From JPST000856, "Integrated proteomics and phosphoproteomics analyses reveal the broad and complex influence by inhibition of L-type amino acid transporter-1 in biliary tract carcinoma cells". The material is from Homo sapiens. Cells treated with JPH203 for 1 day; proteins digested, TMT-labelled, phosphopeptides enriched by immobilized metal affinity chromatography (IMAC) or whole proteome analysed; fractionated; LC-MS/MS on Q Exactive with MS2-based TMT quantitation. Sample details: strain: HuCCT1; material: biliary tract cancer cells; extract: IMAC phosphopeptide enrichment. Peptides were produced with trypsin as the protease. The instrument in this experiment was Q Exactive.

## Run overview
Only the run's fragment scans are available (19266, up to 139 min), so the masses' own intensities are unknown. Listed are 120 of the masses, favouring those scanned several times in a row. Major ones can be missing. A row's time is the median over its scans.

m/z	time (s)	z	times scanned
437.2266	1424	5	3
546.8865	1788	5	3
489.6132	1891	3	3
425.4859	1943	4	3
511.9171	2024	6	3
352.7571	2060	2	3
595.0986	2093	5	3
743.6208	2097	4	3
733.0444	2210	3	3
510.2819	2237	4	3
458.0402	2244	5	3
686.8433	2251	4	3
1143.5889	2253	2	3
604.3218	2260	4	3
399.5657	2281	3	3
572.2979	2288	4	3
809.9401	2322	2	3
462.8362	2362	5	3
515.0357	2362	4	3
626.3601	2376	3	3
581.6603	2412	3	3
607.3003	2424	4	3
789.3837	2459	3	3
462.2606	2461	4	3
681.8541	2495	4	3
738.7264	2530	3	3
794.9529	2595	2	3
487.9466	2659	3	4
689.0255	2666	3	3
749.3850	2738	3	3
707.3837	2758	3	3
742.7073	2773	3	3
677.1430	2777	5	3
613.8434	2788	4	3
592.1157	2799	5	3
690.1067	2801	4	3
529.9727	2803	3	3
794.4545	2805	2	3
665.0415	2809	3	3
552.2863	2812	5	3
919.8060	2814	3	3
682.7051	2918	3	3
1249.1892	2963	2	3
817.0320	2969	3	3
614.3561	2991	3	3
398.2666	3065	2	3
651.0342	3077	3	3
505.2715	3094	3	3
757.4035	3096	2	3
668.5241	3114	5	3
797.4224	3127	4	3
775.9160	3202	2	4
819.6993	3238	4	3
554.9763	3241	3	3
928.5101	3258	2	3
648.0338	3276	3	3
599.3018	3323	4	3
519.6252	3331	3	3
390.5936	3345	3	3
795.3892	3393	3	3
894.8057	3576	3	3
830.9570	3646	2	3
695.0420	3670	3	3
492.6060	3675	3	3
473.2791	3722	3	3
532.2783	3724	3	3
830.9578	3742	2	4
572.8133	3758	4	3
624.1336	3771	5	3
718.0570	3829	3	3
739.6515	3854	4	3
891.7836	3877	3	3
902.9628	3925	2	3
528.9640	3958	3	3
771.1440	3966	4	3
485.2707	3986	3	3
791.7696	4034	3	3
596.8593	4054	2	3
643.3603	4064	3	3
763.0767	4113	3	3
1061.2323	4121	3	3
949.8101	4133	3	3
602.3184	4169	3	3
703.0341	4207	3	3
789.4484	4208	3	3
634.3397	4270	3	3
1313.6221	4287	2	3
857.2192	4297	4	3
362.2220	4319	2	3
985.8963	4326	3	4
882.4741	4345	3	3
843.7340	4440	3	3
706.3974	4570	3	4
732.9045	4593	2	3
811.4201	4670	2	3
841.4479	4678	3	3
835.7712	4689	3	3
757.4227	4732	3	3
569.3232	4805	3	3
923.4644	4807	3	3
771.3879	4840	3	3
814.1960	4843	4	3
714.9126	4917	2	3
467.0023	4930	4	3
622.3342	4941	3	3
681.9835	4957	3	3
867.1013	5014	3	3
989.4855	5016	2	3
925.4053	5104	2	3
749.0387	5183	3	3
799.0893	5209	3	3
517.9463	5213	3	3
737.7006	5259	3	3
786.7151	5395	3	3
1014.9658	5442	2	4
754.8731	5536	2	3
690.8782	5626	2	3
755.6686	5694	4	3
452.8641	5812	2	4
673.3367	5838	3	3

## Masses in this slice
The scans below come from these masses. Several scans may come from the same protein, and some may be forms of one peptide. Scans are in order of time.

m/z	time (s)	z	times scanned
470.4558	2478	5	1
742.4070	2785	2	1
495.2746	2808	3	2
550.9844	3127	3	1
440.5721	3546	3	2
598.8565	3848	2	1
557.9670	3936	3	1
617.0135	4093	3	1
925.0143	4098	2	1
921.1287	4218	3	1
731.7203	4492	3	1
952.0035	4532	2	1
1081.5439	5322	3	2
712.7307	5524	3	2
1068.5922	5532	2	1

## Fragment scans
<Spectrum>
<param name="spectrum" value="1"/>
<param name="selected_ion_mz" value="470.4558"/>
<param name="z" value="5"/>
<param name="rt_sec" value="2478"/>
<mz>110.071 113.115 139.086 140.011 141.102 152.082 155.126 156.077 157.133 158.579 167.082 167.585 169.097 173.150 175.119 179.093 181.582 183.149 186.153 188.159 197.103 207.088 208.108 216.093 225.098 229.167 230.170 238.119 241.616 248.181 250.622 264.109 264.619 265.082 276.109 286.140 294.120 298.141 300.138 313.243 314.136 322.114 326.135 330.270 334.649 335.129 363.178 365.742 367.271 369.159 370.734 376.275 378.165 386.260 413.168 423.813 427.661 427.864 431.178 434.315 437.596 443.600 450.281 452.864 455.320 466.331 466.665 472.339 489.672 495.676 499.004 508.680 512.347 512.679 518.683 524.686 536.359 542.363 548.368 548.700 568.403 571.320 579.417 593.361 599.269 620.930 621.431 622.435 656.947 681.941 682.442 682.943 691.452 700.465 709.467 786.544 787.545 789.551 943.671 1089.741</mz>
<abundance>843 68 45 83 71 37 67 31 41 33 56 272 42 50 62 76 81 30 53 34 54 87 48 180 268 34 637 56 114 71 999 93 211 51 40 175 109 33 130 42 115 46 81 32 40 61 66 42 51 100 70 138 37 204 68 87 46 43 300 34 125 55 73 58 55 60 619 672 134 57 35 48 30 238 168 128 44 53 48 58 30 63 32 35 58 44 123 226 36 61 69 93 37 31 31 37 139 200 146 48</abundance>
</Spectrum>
What each peak is: nothing assigned
Shortlist: no reliable match

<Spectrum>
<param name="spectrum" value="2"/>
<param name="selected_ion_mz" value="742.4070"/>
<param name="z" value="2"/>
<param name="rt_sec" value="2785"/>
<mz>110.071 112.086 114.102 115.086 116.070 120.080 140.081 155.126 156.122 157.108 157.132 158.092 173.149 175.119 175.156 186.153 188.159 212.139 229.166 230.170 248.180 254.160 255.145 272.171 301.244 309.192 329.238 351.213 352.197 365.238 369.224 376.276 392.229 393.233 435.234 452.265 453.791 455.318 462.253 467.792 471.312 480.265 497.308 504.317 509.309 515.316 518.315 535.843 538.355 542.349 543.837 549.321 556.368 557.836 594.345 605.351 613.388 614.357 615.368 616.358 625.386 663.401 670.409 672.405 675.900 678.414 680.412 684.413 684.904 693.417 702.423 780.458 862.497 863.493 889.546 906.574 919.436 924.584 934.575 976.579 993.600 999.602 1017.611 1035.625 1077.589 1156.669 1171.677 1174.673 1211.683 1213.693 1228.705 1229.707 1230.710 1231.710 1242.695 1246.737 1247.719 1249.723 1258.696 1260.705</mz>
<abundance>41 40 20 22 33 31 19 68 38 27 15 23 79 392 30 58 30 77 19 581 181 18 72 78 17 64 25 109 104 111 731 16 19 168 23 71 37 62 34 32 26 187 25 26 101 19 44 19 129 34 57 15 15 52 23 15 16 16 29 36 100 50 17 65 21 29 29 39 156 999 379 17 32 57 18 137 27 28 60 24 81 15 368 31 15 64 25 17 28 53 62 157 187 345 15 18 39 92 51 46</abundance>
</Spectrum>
What each peak is:
- immonium R-17, 112.086
- y1-18, 157.108
- y1-17, 158.092
- y1, 175.119
- cleaved tag, 230.170
- y2-18, 254.160
- y2-17, 255.145
- y2, 272.171
- y3-18, 351.213
- y3-17, 352.197
- a1, 365.238
- y3, 369.224
- b1, 393.233
- a2, 452.265
- y6-98^2, 453.791
- int PK(+229.16), 455.318
- b2-18, 462.253
- b4^2, 467.792
- b2, 480.265
- y7-98^2, 497.308
- b5-98^2, 509.309
- int SPK(+229.16), 542.349
- a3, 549.321
- b6-98^2, 557.836
- precursor-98^2, 693.417
- y6-98, 906.574
- b4, 934.575
- y7-98, 993.600
- b5-98, 1017.611
Shortlist:
#1 (+229.16)-YSPK(+229.16)T(+79.97)PPR | 99%
From: E3 SUMO-protein ligase RanBP2 (RANBP2, P49792) (or a close relative)

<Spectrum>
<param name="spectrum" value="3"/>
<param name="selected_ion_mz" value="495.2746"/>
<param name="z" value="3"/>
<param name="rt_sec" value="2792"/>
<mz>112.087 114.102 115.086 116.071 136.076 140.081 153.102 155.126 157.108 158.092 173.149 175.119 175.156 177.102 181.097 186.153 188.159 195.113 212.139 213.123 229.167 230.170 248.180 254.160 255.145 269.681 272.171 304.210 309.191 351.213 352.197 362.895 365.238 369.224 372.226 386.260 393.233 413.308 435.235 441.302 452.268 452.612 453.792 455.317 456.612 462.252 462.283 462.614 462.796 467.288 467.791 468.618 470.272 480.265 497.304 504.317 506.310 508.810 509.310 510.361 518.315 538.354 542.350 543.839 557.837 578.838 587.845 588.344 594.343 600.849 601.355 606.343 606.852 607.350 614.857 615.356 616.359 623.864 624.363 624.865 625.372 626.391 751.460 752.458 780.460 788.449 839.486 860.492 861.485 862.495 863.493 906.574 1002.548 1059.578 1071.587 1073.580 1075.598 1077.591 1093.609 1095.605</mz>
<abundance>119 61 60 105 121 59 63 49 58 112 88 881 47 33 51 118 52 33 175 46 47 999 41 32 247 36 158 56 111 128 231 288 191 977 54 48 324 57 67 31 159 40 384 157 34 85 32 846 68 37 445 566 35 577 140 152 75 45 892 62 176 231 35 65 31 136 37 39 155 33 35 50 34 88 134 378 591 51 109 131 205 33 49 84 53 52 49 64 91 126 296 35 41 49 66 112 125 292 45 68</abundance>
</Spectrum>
The same neutral mass as scan 2, at another charge and at about the same time. The peaks in common include scan 2's b1, b2, b4^2, y1, y2 and y3.
What each peak is:
- immonium R-17, 112.087
- immonium Y, 136.076
- y1-18, 157.108
- y1-17, 158.092
- y1, 175.119
- int PP, 195.113
- cleaved tag, 230.170
- y2-18, 254.160
- y2-17, 255.145
- y2, 272.171
- y3-18, 351.213
- y3-17, 352.197
- a1, 365.238
- y3, 369.224
- b1, 393.233
- a2, 452.268
- y6-98^2, 453.792
- int PK(+229.16), 455.317
- b2-18, 462.252
- precursor-98^3, 462.614
- b4^2, 467.791
- b2, 480.265
- y7-98^2, 497.304
- b5-98^2, 509.310
- int SPK(+229.16), 542.350
- b6-98^2, 557.837
- y6-98, 906.574
Shortlist:
#1 (+229.16)-YSPK(+229.16)T(+79.97)PPR | 99%
From: E3 SUMO-protein ligase RanBP2 (RANBP2, P49792) (or a close relative)

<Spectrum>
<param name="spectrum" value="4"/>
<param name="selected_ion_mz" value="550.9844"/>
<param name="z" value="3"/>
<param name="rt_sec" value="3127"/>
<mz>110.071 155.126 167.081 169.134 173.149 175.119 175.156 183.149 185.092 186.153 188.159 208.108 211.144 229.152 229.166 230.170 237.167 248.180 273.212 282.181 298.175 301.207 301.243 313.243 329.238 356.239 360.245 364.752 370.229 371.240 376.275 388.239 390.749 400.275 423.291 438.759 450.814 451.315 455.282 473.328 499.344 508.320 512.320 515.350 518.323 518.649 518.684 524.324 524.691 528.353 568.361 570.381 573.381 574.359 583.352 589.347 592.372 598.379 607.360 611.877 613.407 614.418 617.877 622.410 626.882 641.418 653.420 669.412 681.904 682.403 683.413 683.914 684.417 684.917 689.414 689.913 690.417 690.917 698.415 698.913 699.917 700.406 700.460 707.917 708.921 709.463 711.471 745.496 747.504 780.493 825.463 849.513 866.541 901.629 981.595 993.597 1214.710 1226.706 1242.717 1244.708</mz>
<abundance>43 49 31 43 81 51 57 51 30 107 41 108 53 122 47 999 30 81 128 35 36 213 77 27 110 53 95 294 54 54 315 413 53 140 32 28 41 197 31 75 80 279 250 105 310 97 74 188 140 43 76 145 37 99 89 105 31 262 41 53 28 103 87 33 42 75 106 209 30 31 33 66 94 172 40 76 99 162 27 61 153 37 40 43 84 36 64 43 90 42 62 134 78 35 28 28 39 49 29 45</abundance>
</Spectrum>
What each peak is:
- cleaved tag, 230.170
- a1, 273.212
- int PLA, 282.181
- int SPL, 298.175
- b1, 301.207
- y4-17^2, 356.239
- a2, 360.245
- y4^2, 364.752
- b2-18, 370.229
- y1, 376.275
- b2, 388.239
- y2-17, 515.350
- precursor-98^3, 518.323
- a4, 570.381
- b10-98^2, 589.347
- b4, 598.379
- y3-17, 614.418
- y10-98^2, 626.882
- a5, 641.418
- b5, 669.412
- y4-17, 711.471
- b7-98, 825.463
Shortlist:
#1 (+229.16)-ASPLASS(+79.97)PVRK(+229.16) | 80%
#2 (+229.16)-ASPLAS(+79.97)SPVRK(+229.16) | 20%
Positional isomers that this scan does not fully resolve.
From: E3 SUMO-protein ligase RanBP2 (RANBP2, P49792) (or a close relative)

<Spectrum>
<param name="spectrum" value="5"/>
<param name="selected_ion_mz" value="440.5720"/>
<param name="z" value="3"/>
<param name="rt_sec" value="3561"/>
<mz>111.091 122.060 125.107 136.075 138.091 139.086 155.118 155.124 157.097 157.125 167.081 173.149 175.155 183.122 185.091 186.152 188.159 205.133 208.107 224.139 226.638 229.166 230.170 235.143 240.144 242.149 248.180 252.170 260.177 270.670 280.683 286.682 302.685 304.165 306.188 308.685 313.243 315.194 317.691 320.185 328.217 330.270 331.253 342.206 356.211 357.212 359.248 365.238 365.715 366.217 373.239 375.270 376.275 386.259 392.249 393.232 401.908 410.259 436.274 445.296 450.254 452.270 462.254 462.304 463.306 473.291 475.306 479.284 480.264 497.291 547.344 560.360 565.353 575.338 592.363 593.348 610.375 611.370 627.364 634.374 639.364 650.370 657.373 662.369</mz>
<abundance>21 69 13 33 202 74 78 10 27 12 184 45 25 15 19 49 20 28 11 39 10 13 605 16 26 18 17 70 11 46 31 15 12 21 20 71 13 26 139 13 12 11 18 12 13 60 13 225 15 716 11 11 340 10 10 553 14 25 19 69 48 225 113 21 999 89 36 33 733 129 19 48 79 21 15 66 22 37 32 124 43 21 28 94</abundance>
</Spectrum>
What each peak is:
- immonium Y, 136.075
- int PS-28, 157.097
- int PS-18, 167.081
- int PS, 185.091
- cleaved tag, 230.170
- y3^2, 280.683
- y4-98^2, 315.194
- y1-17, 359.248
- a1, 365.238
- y1, 376.275
- b1, 393.232
- y2-18, 445.296
- a2, 452.270
- b2-18, 462.254
- y2, 463.306
- b2, 480.264
- y3, 560.360
- a3, 565.353
- b3-18, 575.338
- b3, 593.348
- b4-98, 662.369
Shortlist:
#1 (+229.16)-YSLS(+79.97)PSK(+229.16) | 99%
From: E3 SUMO-protein ligase RanBP2 (RANBP2, P49792) (or a close relative)

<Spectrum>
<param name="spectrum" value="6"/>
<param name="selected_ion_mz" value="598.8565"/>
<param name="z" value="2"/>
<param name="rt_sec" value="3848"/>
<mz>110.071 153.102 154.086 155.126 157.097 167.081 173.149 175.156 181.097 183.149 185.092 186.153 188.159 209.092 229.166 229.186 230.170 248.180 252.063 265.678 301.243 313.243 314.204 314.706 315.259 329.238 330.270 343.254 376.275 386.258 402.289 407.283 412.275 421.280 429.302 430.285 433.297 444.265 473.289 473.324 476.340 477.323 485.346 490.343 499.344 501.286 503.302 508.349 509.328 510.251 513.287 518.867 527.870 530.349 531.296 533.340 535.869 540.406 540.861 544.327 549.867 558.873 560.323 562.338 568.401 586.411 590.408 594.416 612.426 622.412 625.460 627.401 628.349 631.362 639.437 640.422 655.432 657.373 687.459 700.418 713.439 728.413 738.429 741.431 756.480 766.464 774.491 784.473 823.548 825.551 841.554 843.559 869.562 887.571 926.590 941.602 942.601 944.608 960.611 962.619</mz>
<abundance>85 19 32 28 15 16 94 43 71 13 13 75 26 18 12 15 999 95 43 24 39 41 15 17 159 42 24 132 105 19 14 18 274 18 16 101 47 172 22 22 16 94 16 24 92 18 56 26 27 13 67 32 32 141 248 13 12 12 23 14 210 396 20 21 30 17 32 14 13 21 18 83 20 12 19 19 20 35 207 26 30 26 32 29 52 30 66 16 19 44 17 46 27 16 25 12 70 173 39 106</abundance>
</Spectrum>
What each peak is:
- cleaved tag, 230.170
- y4^2, 314.204
- y1, 376.275
- y2, 433.297
- b3, 513.287
- y3, 530.349
- y4, 627.401
Shortlist:
#1 (+229.16)-GPEGPPGK(+229.16) | 70%
#2 (+229.16)-GEPGPPGK(+229.16) | 15%
More than one peptide fits the precursor and some of the fragments.
From: Collagen alpha-2(V) chain (COL5A2, P05997) (or a close relative), if the peptide is right

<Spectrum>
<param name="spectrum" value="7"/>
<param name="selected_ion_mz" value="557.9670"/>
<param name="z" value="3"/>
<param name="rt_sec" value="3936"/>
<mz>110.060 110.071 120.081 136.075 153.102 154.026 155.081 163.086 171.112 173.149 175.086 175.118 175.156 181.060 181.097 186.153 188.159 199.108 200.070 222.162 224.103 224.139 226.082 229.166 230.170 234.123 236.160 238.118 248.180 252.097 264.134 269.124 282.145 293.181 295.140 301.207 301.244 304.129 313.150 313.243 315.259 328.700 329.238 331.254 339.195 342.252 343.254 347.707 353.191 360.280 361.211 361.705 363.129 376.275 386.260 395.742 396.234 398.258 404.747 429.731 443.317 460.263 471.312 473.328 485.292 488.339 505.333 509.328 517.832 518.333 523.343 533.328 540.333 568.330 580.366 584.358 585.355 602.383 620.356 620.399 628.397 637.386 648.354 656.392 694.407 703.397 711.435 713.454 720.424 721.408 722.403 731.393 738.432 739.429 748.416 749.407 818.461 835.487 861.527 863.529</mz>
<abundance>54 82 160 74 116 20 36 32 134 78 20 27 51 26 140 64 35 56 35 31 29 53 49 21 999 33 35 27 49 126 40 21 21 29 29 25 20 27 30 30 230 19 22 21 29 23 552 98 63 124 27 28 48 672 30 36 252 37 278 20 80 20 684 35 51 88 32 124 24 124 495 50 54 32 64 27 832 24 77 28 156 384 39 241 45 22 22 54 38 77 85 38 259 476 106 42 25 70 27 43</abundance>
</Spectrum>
What each peak is:
- immonium F, 120.081
- int PT-28, 171.112
- int PT-18, 181.097
- int PT, 199.108
- cleaved tag, 230.170
- int PTN-18, 295.140
- int PTN, 313.150
- a1, 315.259
- b1, 343.254
- y4-17^2, 361.211
- y1, 376.275
- a2, 443.317
- b2, 471.312
- y2-18, 505.333
- y2, 523.343
- b3-17, 568.330
- b3, 585.355
- y3-17, 620.356
- a4, 628.397
- y3, 637.386
- b4, 656.392
- y4-18, 720.424
- y4-17, 721.408
- y4, 738.432
- b5-98, 739.429
- y5-17, 818.461
- y5, 835.487
Shortlist:
#1 (+229.16)-LQNAT(+79.97)PTNFK(+229.16) | 99%
From: Testis-expressed protein 10 (TEX10, Q9NXF1)

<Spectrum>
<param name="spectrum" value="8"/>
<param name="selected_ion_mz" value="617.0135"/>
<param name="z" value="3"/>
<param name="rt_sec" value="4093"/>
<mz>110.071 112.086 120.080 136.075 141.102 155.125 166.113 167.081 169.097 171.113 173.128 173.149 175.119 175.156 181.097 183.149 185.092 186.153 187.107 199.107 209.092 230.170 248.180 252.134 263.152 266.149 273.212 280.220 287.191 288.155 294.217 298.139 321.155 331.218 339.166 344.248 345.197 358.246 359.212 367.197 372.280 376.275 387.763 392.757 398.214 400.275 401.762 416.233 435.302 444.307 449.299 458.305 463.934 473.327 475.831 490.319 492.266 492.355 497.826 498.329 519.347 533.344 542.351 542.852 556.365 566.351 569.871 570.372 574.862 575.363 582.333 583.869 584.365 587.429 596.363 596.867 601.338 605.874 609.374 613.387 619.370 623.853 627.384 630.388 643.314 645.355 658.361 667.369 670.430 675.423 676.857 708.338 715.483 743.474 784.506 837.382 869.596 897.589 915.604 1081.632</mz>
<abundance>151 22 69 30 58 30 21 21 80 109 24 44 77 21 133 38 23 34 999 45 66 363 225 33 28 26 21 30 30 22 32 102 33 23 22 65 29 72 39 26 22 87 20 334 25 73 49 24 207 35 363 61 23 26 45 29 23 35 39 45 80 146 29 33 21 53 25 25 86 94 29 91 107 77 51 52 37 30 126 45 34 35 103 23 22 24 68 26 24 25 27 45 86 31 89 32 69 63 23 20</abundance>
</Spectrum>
What each peak is:
- y2-18, 169.097
- y2, 187.107
- cleaved tag, 230.170
- y3, 288.155
- b1^2, 294.217
- b2^2, 358.246
- y4-18, 367.197
- b3-98^2, 392.757
- b4-98^2, 449.299
- b5-98^2, 497.826
- b5-98^2 13C, 498.329
- b6-98^2, 533.344
- b6^2, 582.333
- b7-98^2, 583.869
- b7-98^2 13C, 584.365
- b1, 587.429
- b7-18^2, 623.853
- b8-98^2, 627.384
- b8-18^2, 667.369
- b2, 715.483
- b3-98, 784.506
- b4-98, 897.589
Shortlist:
#1 (+229.16)-K(+229.16)QS(+79.97)LPATSIPTPA | 98%
From: E3 SUMO-protein ligase RanBP2 (RANBP2, P49792)

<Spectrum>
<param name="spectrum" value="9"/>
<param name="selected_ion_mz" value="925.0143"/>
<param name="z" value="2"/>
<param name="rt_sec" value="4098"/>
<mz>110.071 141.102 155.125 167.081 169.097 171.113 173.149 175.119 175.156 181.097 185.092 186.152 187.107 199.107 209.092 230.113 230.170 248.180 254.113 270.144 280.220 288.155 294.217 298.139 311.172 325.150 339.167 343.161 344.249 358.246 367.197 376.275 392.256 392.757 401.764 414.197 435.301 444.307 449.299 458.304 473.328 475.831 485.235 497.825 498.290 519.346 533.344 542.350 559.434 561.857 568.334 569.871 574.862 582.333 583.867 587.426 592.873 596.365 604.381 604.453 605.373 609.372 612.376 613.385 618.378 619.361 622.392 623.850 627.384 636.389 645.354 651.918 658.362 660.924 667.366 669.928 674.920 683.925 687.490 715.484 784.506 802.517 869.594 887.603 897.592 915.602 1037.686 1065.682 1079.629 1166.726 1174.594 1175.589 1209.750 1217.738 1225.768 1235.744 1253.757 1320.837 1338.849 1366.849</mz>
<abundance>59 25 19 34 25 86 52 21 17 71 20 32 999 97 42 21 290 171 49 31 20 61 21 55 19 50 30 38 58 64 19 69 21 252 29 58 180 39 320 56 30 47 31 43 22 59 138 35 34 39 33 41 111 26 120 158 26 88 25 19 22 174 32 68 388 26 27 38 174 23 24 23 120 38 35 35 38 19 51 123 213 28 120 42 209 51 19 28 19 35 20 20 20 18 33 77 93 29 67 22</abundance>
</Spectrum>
What each peak is:
- y2-18, 169.097
- y2, 187.107
- cleaved tag, 230.170
- y3-18, 270.144
- y3, 288.155
- y4-18, 367.197
- y5, 498.290
- b6-98^2, 533.344
- a1, 559.434
- b6^2, 582.333
- b7-98^2, 583.867
- b1, 587.426
- b7-18^2, 623.850
- b8-98^2, 627.384
- b8-18^2, 667.366
- b9-98^2, 683.925
- a2, 687.490
- b2, 715.484
- b3-98, 784.506
- b4-98, 897.592
- b6-98, 1065.682
- b7-98, 1166.726
- b8-98, 1253.757
- b9-98, 1366.849
Shortlist:
#1 (+229.16)-K(+229.16)QS(+79.97)LPATSIPTPA | 45%
#2 (+229.16)-K(+229.16)QSLPATS(+79.97)IPTPA | 40%
#3 (+229.16)-K(+229.16)QSLPAT(+79.97)SIPTPA | 15%
Positional isomers that this scan does not fully resolve.
From: E3 SUMO-protein ligase RanBP2 (RANBP2, P49792)

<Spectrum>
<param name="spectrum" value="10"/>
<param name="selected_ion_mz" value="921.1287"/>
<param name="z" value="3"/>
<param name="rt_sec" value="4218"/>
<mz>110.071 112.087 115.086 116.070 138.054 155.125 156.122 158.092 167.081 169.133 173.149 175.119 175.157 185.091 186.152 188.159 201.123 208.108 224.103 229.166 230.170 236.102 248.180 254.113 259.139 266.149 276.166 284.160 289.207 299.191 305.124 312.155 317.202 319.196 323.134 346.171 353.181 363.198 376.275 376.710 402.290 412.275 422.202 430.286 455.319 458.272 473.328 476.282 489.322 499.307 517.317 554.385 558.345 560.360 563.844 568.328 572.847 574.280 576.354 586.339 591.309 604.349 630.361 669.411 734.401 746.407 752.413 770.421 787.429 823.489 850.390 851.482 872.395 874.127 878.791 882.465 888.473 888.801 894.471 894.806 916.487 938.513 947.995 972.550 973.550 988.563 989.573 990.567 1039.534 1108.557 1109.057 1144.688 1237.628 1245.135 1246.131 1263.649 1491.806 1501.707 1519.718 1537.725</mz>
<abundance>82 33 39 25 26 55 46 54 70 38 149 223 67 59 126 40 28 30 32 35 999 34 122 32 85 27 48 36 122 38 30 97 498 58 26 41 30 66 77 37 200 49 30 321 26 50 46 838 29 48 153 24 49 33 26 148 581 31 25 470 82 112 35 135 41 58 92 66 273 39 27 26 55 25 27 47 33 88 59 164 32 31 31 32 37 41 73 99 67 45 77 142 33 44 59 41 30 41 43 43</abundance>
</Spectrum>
What each peak is:
- immonium R-17, 112.087
- y1-17, 158.092
- int PS-18, 167.081
- y1, 175.119
- int PS, 185.091
- int IS, 201.123
- cleaved tag, 230.170
- y2-17, 259.139
- int PSV-18, 266.149
- y2, 276.166
- int PSV, 284.160
- a1, 289.207
- int PVD, 312.155
- b1, 317.202
- y3-17, 346.171
- y3, 363.198
- a2, 402.290
- b2-18, 412.275
- b2, 430.286
- int K(+229.16)P, 455.319
- y4-18, 458.272
- y4, 476.282
- a3, 489.322
- b3-18, 499.307
- b3, 517.317
- int K(+229.16)PV, 554.385
- y8-18^2, 563.844
- y8^2, 572.847
- y5-17, 574.280
- b4-98, 586.339
- y5, 591.309
- y9^2, 630.361
- int DK(+229.16)PV, 669.411
- y11^2, 746.407
- b6-98, 770.421
- y7, 787.429
- b6-18, 850.390
- precursor-98^3, 888.473
- precursor-98^3 13C, 888.801
- y17^2, 1039.534
- y8, 1144.688
- b20-98^2, 1245.135
- y11, 1491.806
- b13-98, 1519.718
Shortlist:
#1 (+229.16)-SISS(+79.97)PSVSSETMDK(+229.16)PVDLSTR | 80%
#2 (+229.16)-SISSPS(+79.97)VSSETMDK(+229.16)PVDLSTR | 15%
Positional isomers that this scan does not fully resolve.
From: E3 SUMO-protein ligase RanBP2 (RANBP2, P49792)

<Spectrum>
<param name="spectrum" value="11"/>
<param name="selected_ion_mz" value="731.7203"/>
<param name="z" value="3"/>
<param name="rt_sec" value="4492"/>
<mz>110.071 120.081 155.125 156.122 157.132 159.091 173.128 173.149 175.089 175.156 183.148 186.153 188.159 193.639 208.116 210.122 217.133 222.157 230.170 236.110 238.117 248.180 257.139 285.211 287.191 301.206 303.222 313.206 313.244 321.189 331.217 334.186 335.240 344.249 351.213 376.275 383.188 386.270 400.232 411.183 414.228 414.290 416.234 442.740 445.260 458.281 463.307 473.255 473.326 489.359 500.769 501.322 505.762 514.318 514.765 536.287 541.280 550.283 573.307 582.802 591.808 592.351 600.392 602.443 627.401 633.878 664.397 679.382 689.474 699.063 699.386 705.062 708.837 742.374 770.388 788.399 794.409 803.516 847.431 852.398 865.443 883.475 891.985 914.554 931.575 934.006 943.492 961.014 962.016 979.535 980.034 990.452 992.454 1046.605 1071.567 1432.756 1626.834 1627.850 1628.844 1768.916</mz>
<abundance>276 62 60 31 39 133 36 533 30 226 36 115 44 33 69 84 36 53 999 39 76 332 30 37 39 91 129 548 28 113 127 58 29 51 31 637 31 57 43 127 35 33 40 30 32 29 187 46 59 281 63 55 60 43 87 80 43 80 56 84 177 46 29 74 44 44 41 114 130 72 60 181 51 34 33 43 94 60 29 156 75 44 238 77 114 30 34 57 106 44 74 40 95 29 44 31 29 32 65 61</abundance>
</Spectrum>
What each peak is:
- immonium W, 159.091
- cleaved tag, 230.170
- int PPR, 351.213
- y1, 376.275
- a1, 383.188
- b1, 411.183
- y2, 489.359
- b8-98^2, 582.802
- y3, 602.443
- y4, 689.474
- precursor-98^3, 699.063
- y5, 803.516
- y13-17^2, 883.475
- y13^2, 891.985
- y6-17, 914.554
- y6, 931.575
- y7, 1046.605
- y10, 1432.756
Shortlist:
#1 (+229.16)-T(+79.97)PPRWAEDQNSLLK(+229.16) | 99%
From: E3 SUMO-protein ligase RanBP2 (RANBP2, P49792) (or a close relative)

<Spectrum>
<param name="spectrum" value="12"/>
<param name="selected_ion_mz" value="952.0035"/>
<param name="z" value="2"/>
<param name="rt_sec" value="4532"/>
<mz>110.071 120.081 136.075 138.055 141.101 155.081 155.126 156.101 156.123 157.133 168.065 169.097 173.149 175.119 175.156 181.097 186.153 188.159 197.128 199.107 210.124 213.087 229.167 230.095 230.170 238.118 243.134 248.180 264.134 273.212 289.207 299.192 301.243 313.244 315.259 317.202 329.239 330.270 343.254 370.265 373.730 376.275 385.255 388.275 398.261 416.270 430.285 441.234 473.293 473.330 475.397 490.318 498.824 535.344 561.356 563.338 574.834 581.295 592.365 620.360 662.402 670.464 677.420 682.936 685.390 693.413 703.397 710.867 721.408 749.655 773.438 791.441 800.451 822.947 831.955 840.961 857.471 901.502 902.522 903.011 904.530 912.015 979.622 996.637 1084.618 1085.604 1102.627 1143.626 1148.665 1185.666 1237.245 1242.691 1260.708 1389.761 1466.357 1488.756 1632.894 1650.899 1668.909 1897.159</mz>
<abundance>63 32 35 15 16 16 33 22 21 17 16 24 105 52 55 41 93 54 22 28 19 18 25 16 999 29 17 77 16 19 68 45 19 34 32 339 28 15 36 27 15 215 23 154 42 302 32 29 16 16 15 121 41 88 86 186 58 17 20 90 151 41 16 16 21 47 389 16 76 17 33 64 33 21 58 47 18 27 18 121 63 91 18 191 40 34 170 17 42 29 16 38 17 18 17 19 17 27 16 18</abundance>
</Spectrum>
What each peak is:
- immonium F, 120.081
- int PT-18, 181.097
- int PT, 199.107
- cleaved tag, 230.170
- int LE, 243.134
- a1, 289.207
- b1, 317.202
- y1, 376.275
- a2, 388.275
- b2-18, 398.261
- b2, 416.270
- int PTLE, 441.234
- y2-17, 473.293
- y2, 490.318
- a3, 535.344
- y3, 561.356
- b3, 563.338
- a4, 592.365
- b4, 620.360
- y4, 662.402
- b5-98, 703.397
- y5-18, 773.438
- y5, 791.441
- b6-98, 800.451
- b7-98, 901.502
- precursor-98^2, 903.011
- y6, 904.530
- y8-18, 1084.618
- y8-17, 1085.604
- y8, 1102.627
- b9-98, 1143.626
- y9-98, 1185.666
- y10-98, 1242.691
- y11-98, 1389.761
Shortlist:
#1 (+229.16)-SVFGT(+79.97)PTLETANK(+229.16) | 98%
From: E3 SUMO-protein ligase RanBP2 (RANBP2, P49792)

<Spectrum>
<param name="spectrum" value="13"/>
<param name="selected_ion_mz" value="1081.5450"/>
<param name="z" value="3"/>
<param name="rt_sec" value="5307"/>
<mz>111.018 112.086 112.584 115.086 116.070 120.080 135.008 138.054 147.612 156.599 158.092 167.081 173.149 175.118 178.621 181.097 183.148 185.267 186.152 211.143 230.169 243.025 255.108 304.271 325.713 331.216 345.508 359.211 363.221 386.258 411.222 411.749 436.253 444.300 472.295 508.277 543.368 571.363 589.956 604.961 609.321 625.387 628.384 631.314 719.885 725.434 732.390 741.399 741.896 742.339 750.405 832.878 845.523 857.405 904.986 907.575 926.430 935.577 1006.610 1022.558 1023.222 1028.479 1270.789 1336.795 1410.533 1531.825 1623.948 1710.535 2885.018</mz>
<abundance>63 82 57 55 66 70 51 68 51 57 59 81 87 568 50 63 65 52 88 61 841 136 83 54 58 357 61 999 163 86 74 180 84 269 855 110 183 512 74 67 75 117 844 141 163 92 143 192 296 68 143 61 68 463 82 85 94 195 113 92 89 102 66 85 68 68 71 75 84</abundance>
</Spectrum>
What each peak is:
- immonium R-17, 112.086
- immonium F, 120.080
- y1-17, 158.092
- y1, 175.118
- int PL-28, 183.148
- int PL, 211.143
- cleaved tag, 230.169
- a1, 331.216
- b1, 359.211
- int PLAE, 411.222
- a2, 444.300
- b2, 472.295
- int PPLAE, 508.277
- a3, 543.368
- b3, 571.363
- int PPLAET, 609.321
- b4, 628.384
- y5, 631.314
- b5, 725.434
- y11-98^2, 741.399
- y11-98^2 13C, 741.896
- y6-18, 742.339
- y7, 857.405
- a7, 907.575
- y8-98, 926.430
- b7, 935.577
- b8, 1006.610
Shortlist:
#1 (+229.16)-ELVGPPLAETVFT(+79.97)PK(+229.16)TS(+79.97)PENVQDR | 55%
#2 (+229.16)-ELVGPPLAET(+79.97)VFTPK(+229.16)TS(+79.97)PENVQDR | 35%
#3 (+229.16)-ELVGPPLAET(+79.97)VFT(+79.97)PK(+229.16)TSPENVQDR | 5%
Positional isomers that this scan does not fully resolve.
From: E3 SUMO-protein ligase RanBP2 (RANBP2, P49792)

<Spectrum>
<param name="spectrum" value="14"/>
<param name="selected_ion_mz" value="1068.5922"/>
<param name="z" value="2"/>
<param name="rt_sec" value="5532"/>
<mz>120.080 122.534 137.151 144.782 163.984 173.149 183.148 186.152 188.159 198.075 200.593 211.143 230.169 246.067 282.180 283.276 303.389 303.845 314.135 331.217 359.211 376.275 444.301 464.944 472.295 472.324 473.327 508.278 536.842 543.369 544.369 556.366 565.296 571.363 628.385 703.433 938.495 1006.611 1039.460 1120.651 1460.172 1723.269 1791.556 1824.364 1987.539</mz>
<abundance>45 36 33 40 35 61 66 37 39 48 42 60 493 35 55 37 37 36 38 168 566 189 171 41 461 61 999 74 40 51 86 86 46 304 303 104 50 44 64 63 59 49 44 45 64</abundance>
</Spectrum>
What each peak is:
- immonium F, 120.080
- int PL-28, 183.148
- int PL, 211.143
- cleaved tag, 230.169
- int PLA, 282.180
- a1, 331.217
- b1, 359.211
- y1, 376.275
- a2, 444.301
- b2, 472.295
- y2, 473.327
- int PPLAE, 508.278
- a3, 543.369
- y3-98, 556.366
- b3, 571.363
- b4, 628.385
- y4-98, 703.433
- b8, 1006.611
Shortlist:
#1 (+229.16)-ELVGPPLAETVFT(+79.97)PK(+229.16) | 98%
From: E3 SUMO-protein ligase RanBP2 (RANBP2, P49792)

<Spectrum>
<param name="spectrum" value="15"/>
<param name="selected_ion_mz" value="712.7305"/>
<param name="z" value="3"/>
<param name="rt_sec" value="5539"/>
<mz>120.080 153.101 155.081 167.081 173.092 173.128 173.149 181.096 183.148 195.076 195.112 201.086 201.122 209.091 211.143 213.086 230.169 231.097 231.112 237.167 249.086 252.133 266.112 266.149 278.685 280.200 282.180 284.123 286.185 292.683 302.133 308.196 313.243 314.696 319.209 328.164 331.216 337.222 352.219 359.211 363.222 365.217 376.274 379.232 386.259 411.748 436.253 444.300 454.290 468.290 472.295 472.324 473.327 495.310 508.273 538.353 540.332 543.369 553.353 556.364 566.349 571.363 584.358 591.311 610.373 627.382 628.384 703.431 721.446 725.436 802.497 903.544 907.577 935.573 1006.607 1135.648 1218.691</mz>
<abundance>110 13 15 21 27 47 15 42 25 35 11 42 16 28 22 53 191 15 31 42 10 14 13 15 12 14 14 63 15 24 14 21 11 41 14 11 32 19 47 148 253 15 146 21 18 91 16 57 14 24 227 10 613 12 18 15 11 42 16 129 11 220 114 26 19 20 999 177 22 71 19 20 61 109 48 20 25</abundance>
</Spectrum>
Same neutral mass as scan 14, at another charge and at about the same time. Recurring here: that scan's b1, b2, b3, b4, b8, y1 and y2.
What each peak is:
- immonium F, 120.080
- int GP, 155.081
- int AE-28, 173.092
- int TV-28, 173.128
- int PL-28, 183.148
- int PP, 195.112
- int AE, 201.086
- int TV, 201.122
- int PL, 211.143
- int ET-18, 213.086
- cleaved tag, 230.169
- int ET, 231.097
- y2^2, 237.167
- int GPP, 252.133
- y3-98^2, 278.685
- int PLA, 282.180
- int AET-18, 284.123
- int AET, 302.133
- int PPL, 308.196
- a1, 331.216
- y4-98^2, 352.219
- b1, 359.211
- int GPPL, 365.217
- y1, 376.274
- int PPLA, 379.232
- a2, 444.300
- b2, 472.295
- y2, 473.327
- int PPLAE, 508.273
- a3, 543.369
- b3-18, 553.353
- y3-98, 556.364
- b3, 571.363
- b4-18, 610.373
- b4, 628.384
- y4-98, 703.431
- b5, 725.436
- y5-98, 802.497
- y6-98, 903.544
- a7, 907.577
- b7, 935.573
- b8, 1006.607
- b9, 1135.648
- b10-18, 1218.691
Shortlist:
#1 (+229.16)-ELVGPPLAETVFT(+79.97)PK(+229.16) | 99%
From: E3 SUMO-protein ligase RanBP2 (RANBP2, P49792)

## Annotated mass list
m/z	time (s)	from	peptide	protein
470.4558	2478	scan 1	unknown	-
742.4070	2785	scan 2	(+229.16)-YSPK(+229.16)T(+79.97)PPR	RANBP2 (or a close relative)
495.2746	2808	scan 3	(+229.16)-YSPK(+229.16)T(+79.97)PPR	RANBP2 (or a close relative)
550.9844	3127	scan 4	(+229.16)-ASPLASS(+79.97)PVRK(+229.16) (site uncertain)	RANBP2 (or a close relative)
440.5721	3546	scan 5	(+229.16)-YSLS(+79.97)PSK(+229.16)	RANBP2 (or a close relative)
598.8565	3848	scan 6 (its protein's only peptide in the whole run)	(+229.16)-GPEGPPGK(+229.16) (uncertain)	COL5A2 (or a close relative), if the peptide is right (rests on one peptide)
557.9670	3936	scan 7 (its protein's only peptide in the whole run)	(+229.16)-LQNAT(+79.97)PTNFK(+229.16)	TEX10 (rests on one peptide)
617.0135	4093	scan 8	(+229.16)-K(+229.16)QS(+79.97)LPATSIPTPA	RANBP2
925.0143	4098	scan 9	(+229.16)-K(+229.16)QS(+79.97)LPATSIPTPA (site uncertain)	RANBP2
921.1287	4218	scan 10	(+229.16)-SISS(+79.97)PSVSSETMDK(+229.16)PVDLSTR (site uncertain)	RANBP2
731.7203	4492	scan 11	(+229.16)-T(+79.97)PPRWAEDQNSLLK(+229.16)	RANBP2 (or a close relative)
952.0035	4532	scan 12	(+229.16)-SVFGT(+79.97)PTLETANK(+229.16)	RANBP2
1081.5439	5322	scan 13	(+229.16)-ELVGPPLAETVFT(+79.97)PK(+229.16)TS(+79.97)PENVQDR (site uncertain)	RANBP2
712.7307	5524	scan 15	(+229.16)-ELVGPPLAETVFT(+79.97)PK(+229.16)	RANBP2
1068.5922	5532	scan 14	(+229.16)-ELVGPPLAETVFT(+79.97)PK(+229.16)	RANBP2

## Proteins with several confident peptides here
- Scans 2, 3, 4, 5, 8, 9, 10, 11, 12, 13, 14 and 15: 9 peptides of E3 SUMO-protein ligase RanBP2 (RANBP2, P49792). These scans cover residues 785-791, 795-812, 1140-1152, 1384-1407, 1507-1519, 2245-2255 and 2802-2822 of its 3224 residues. 4 of the peptides could also come from a close relative.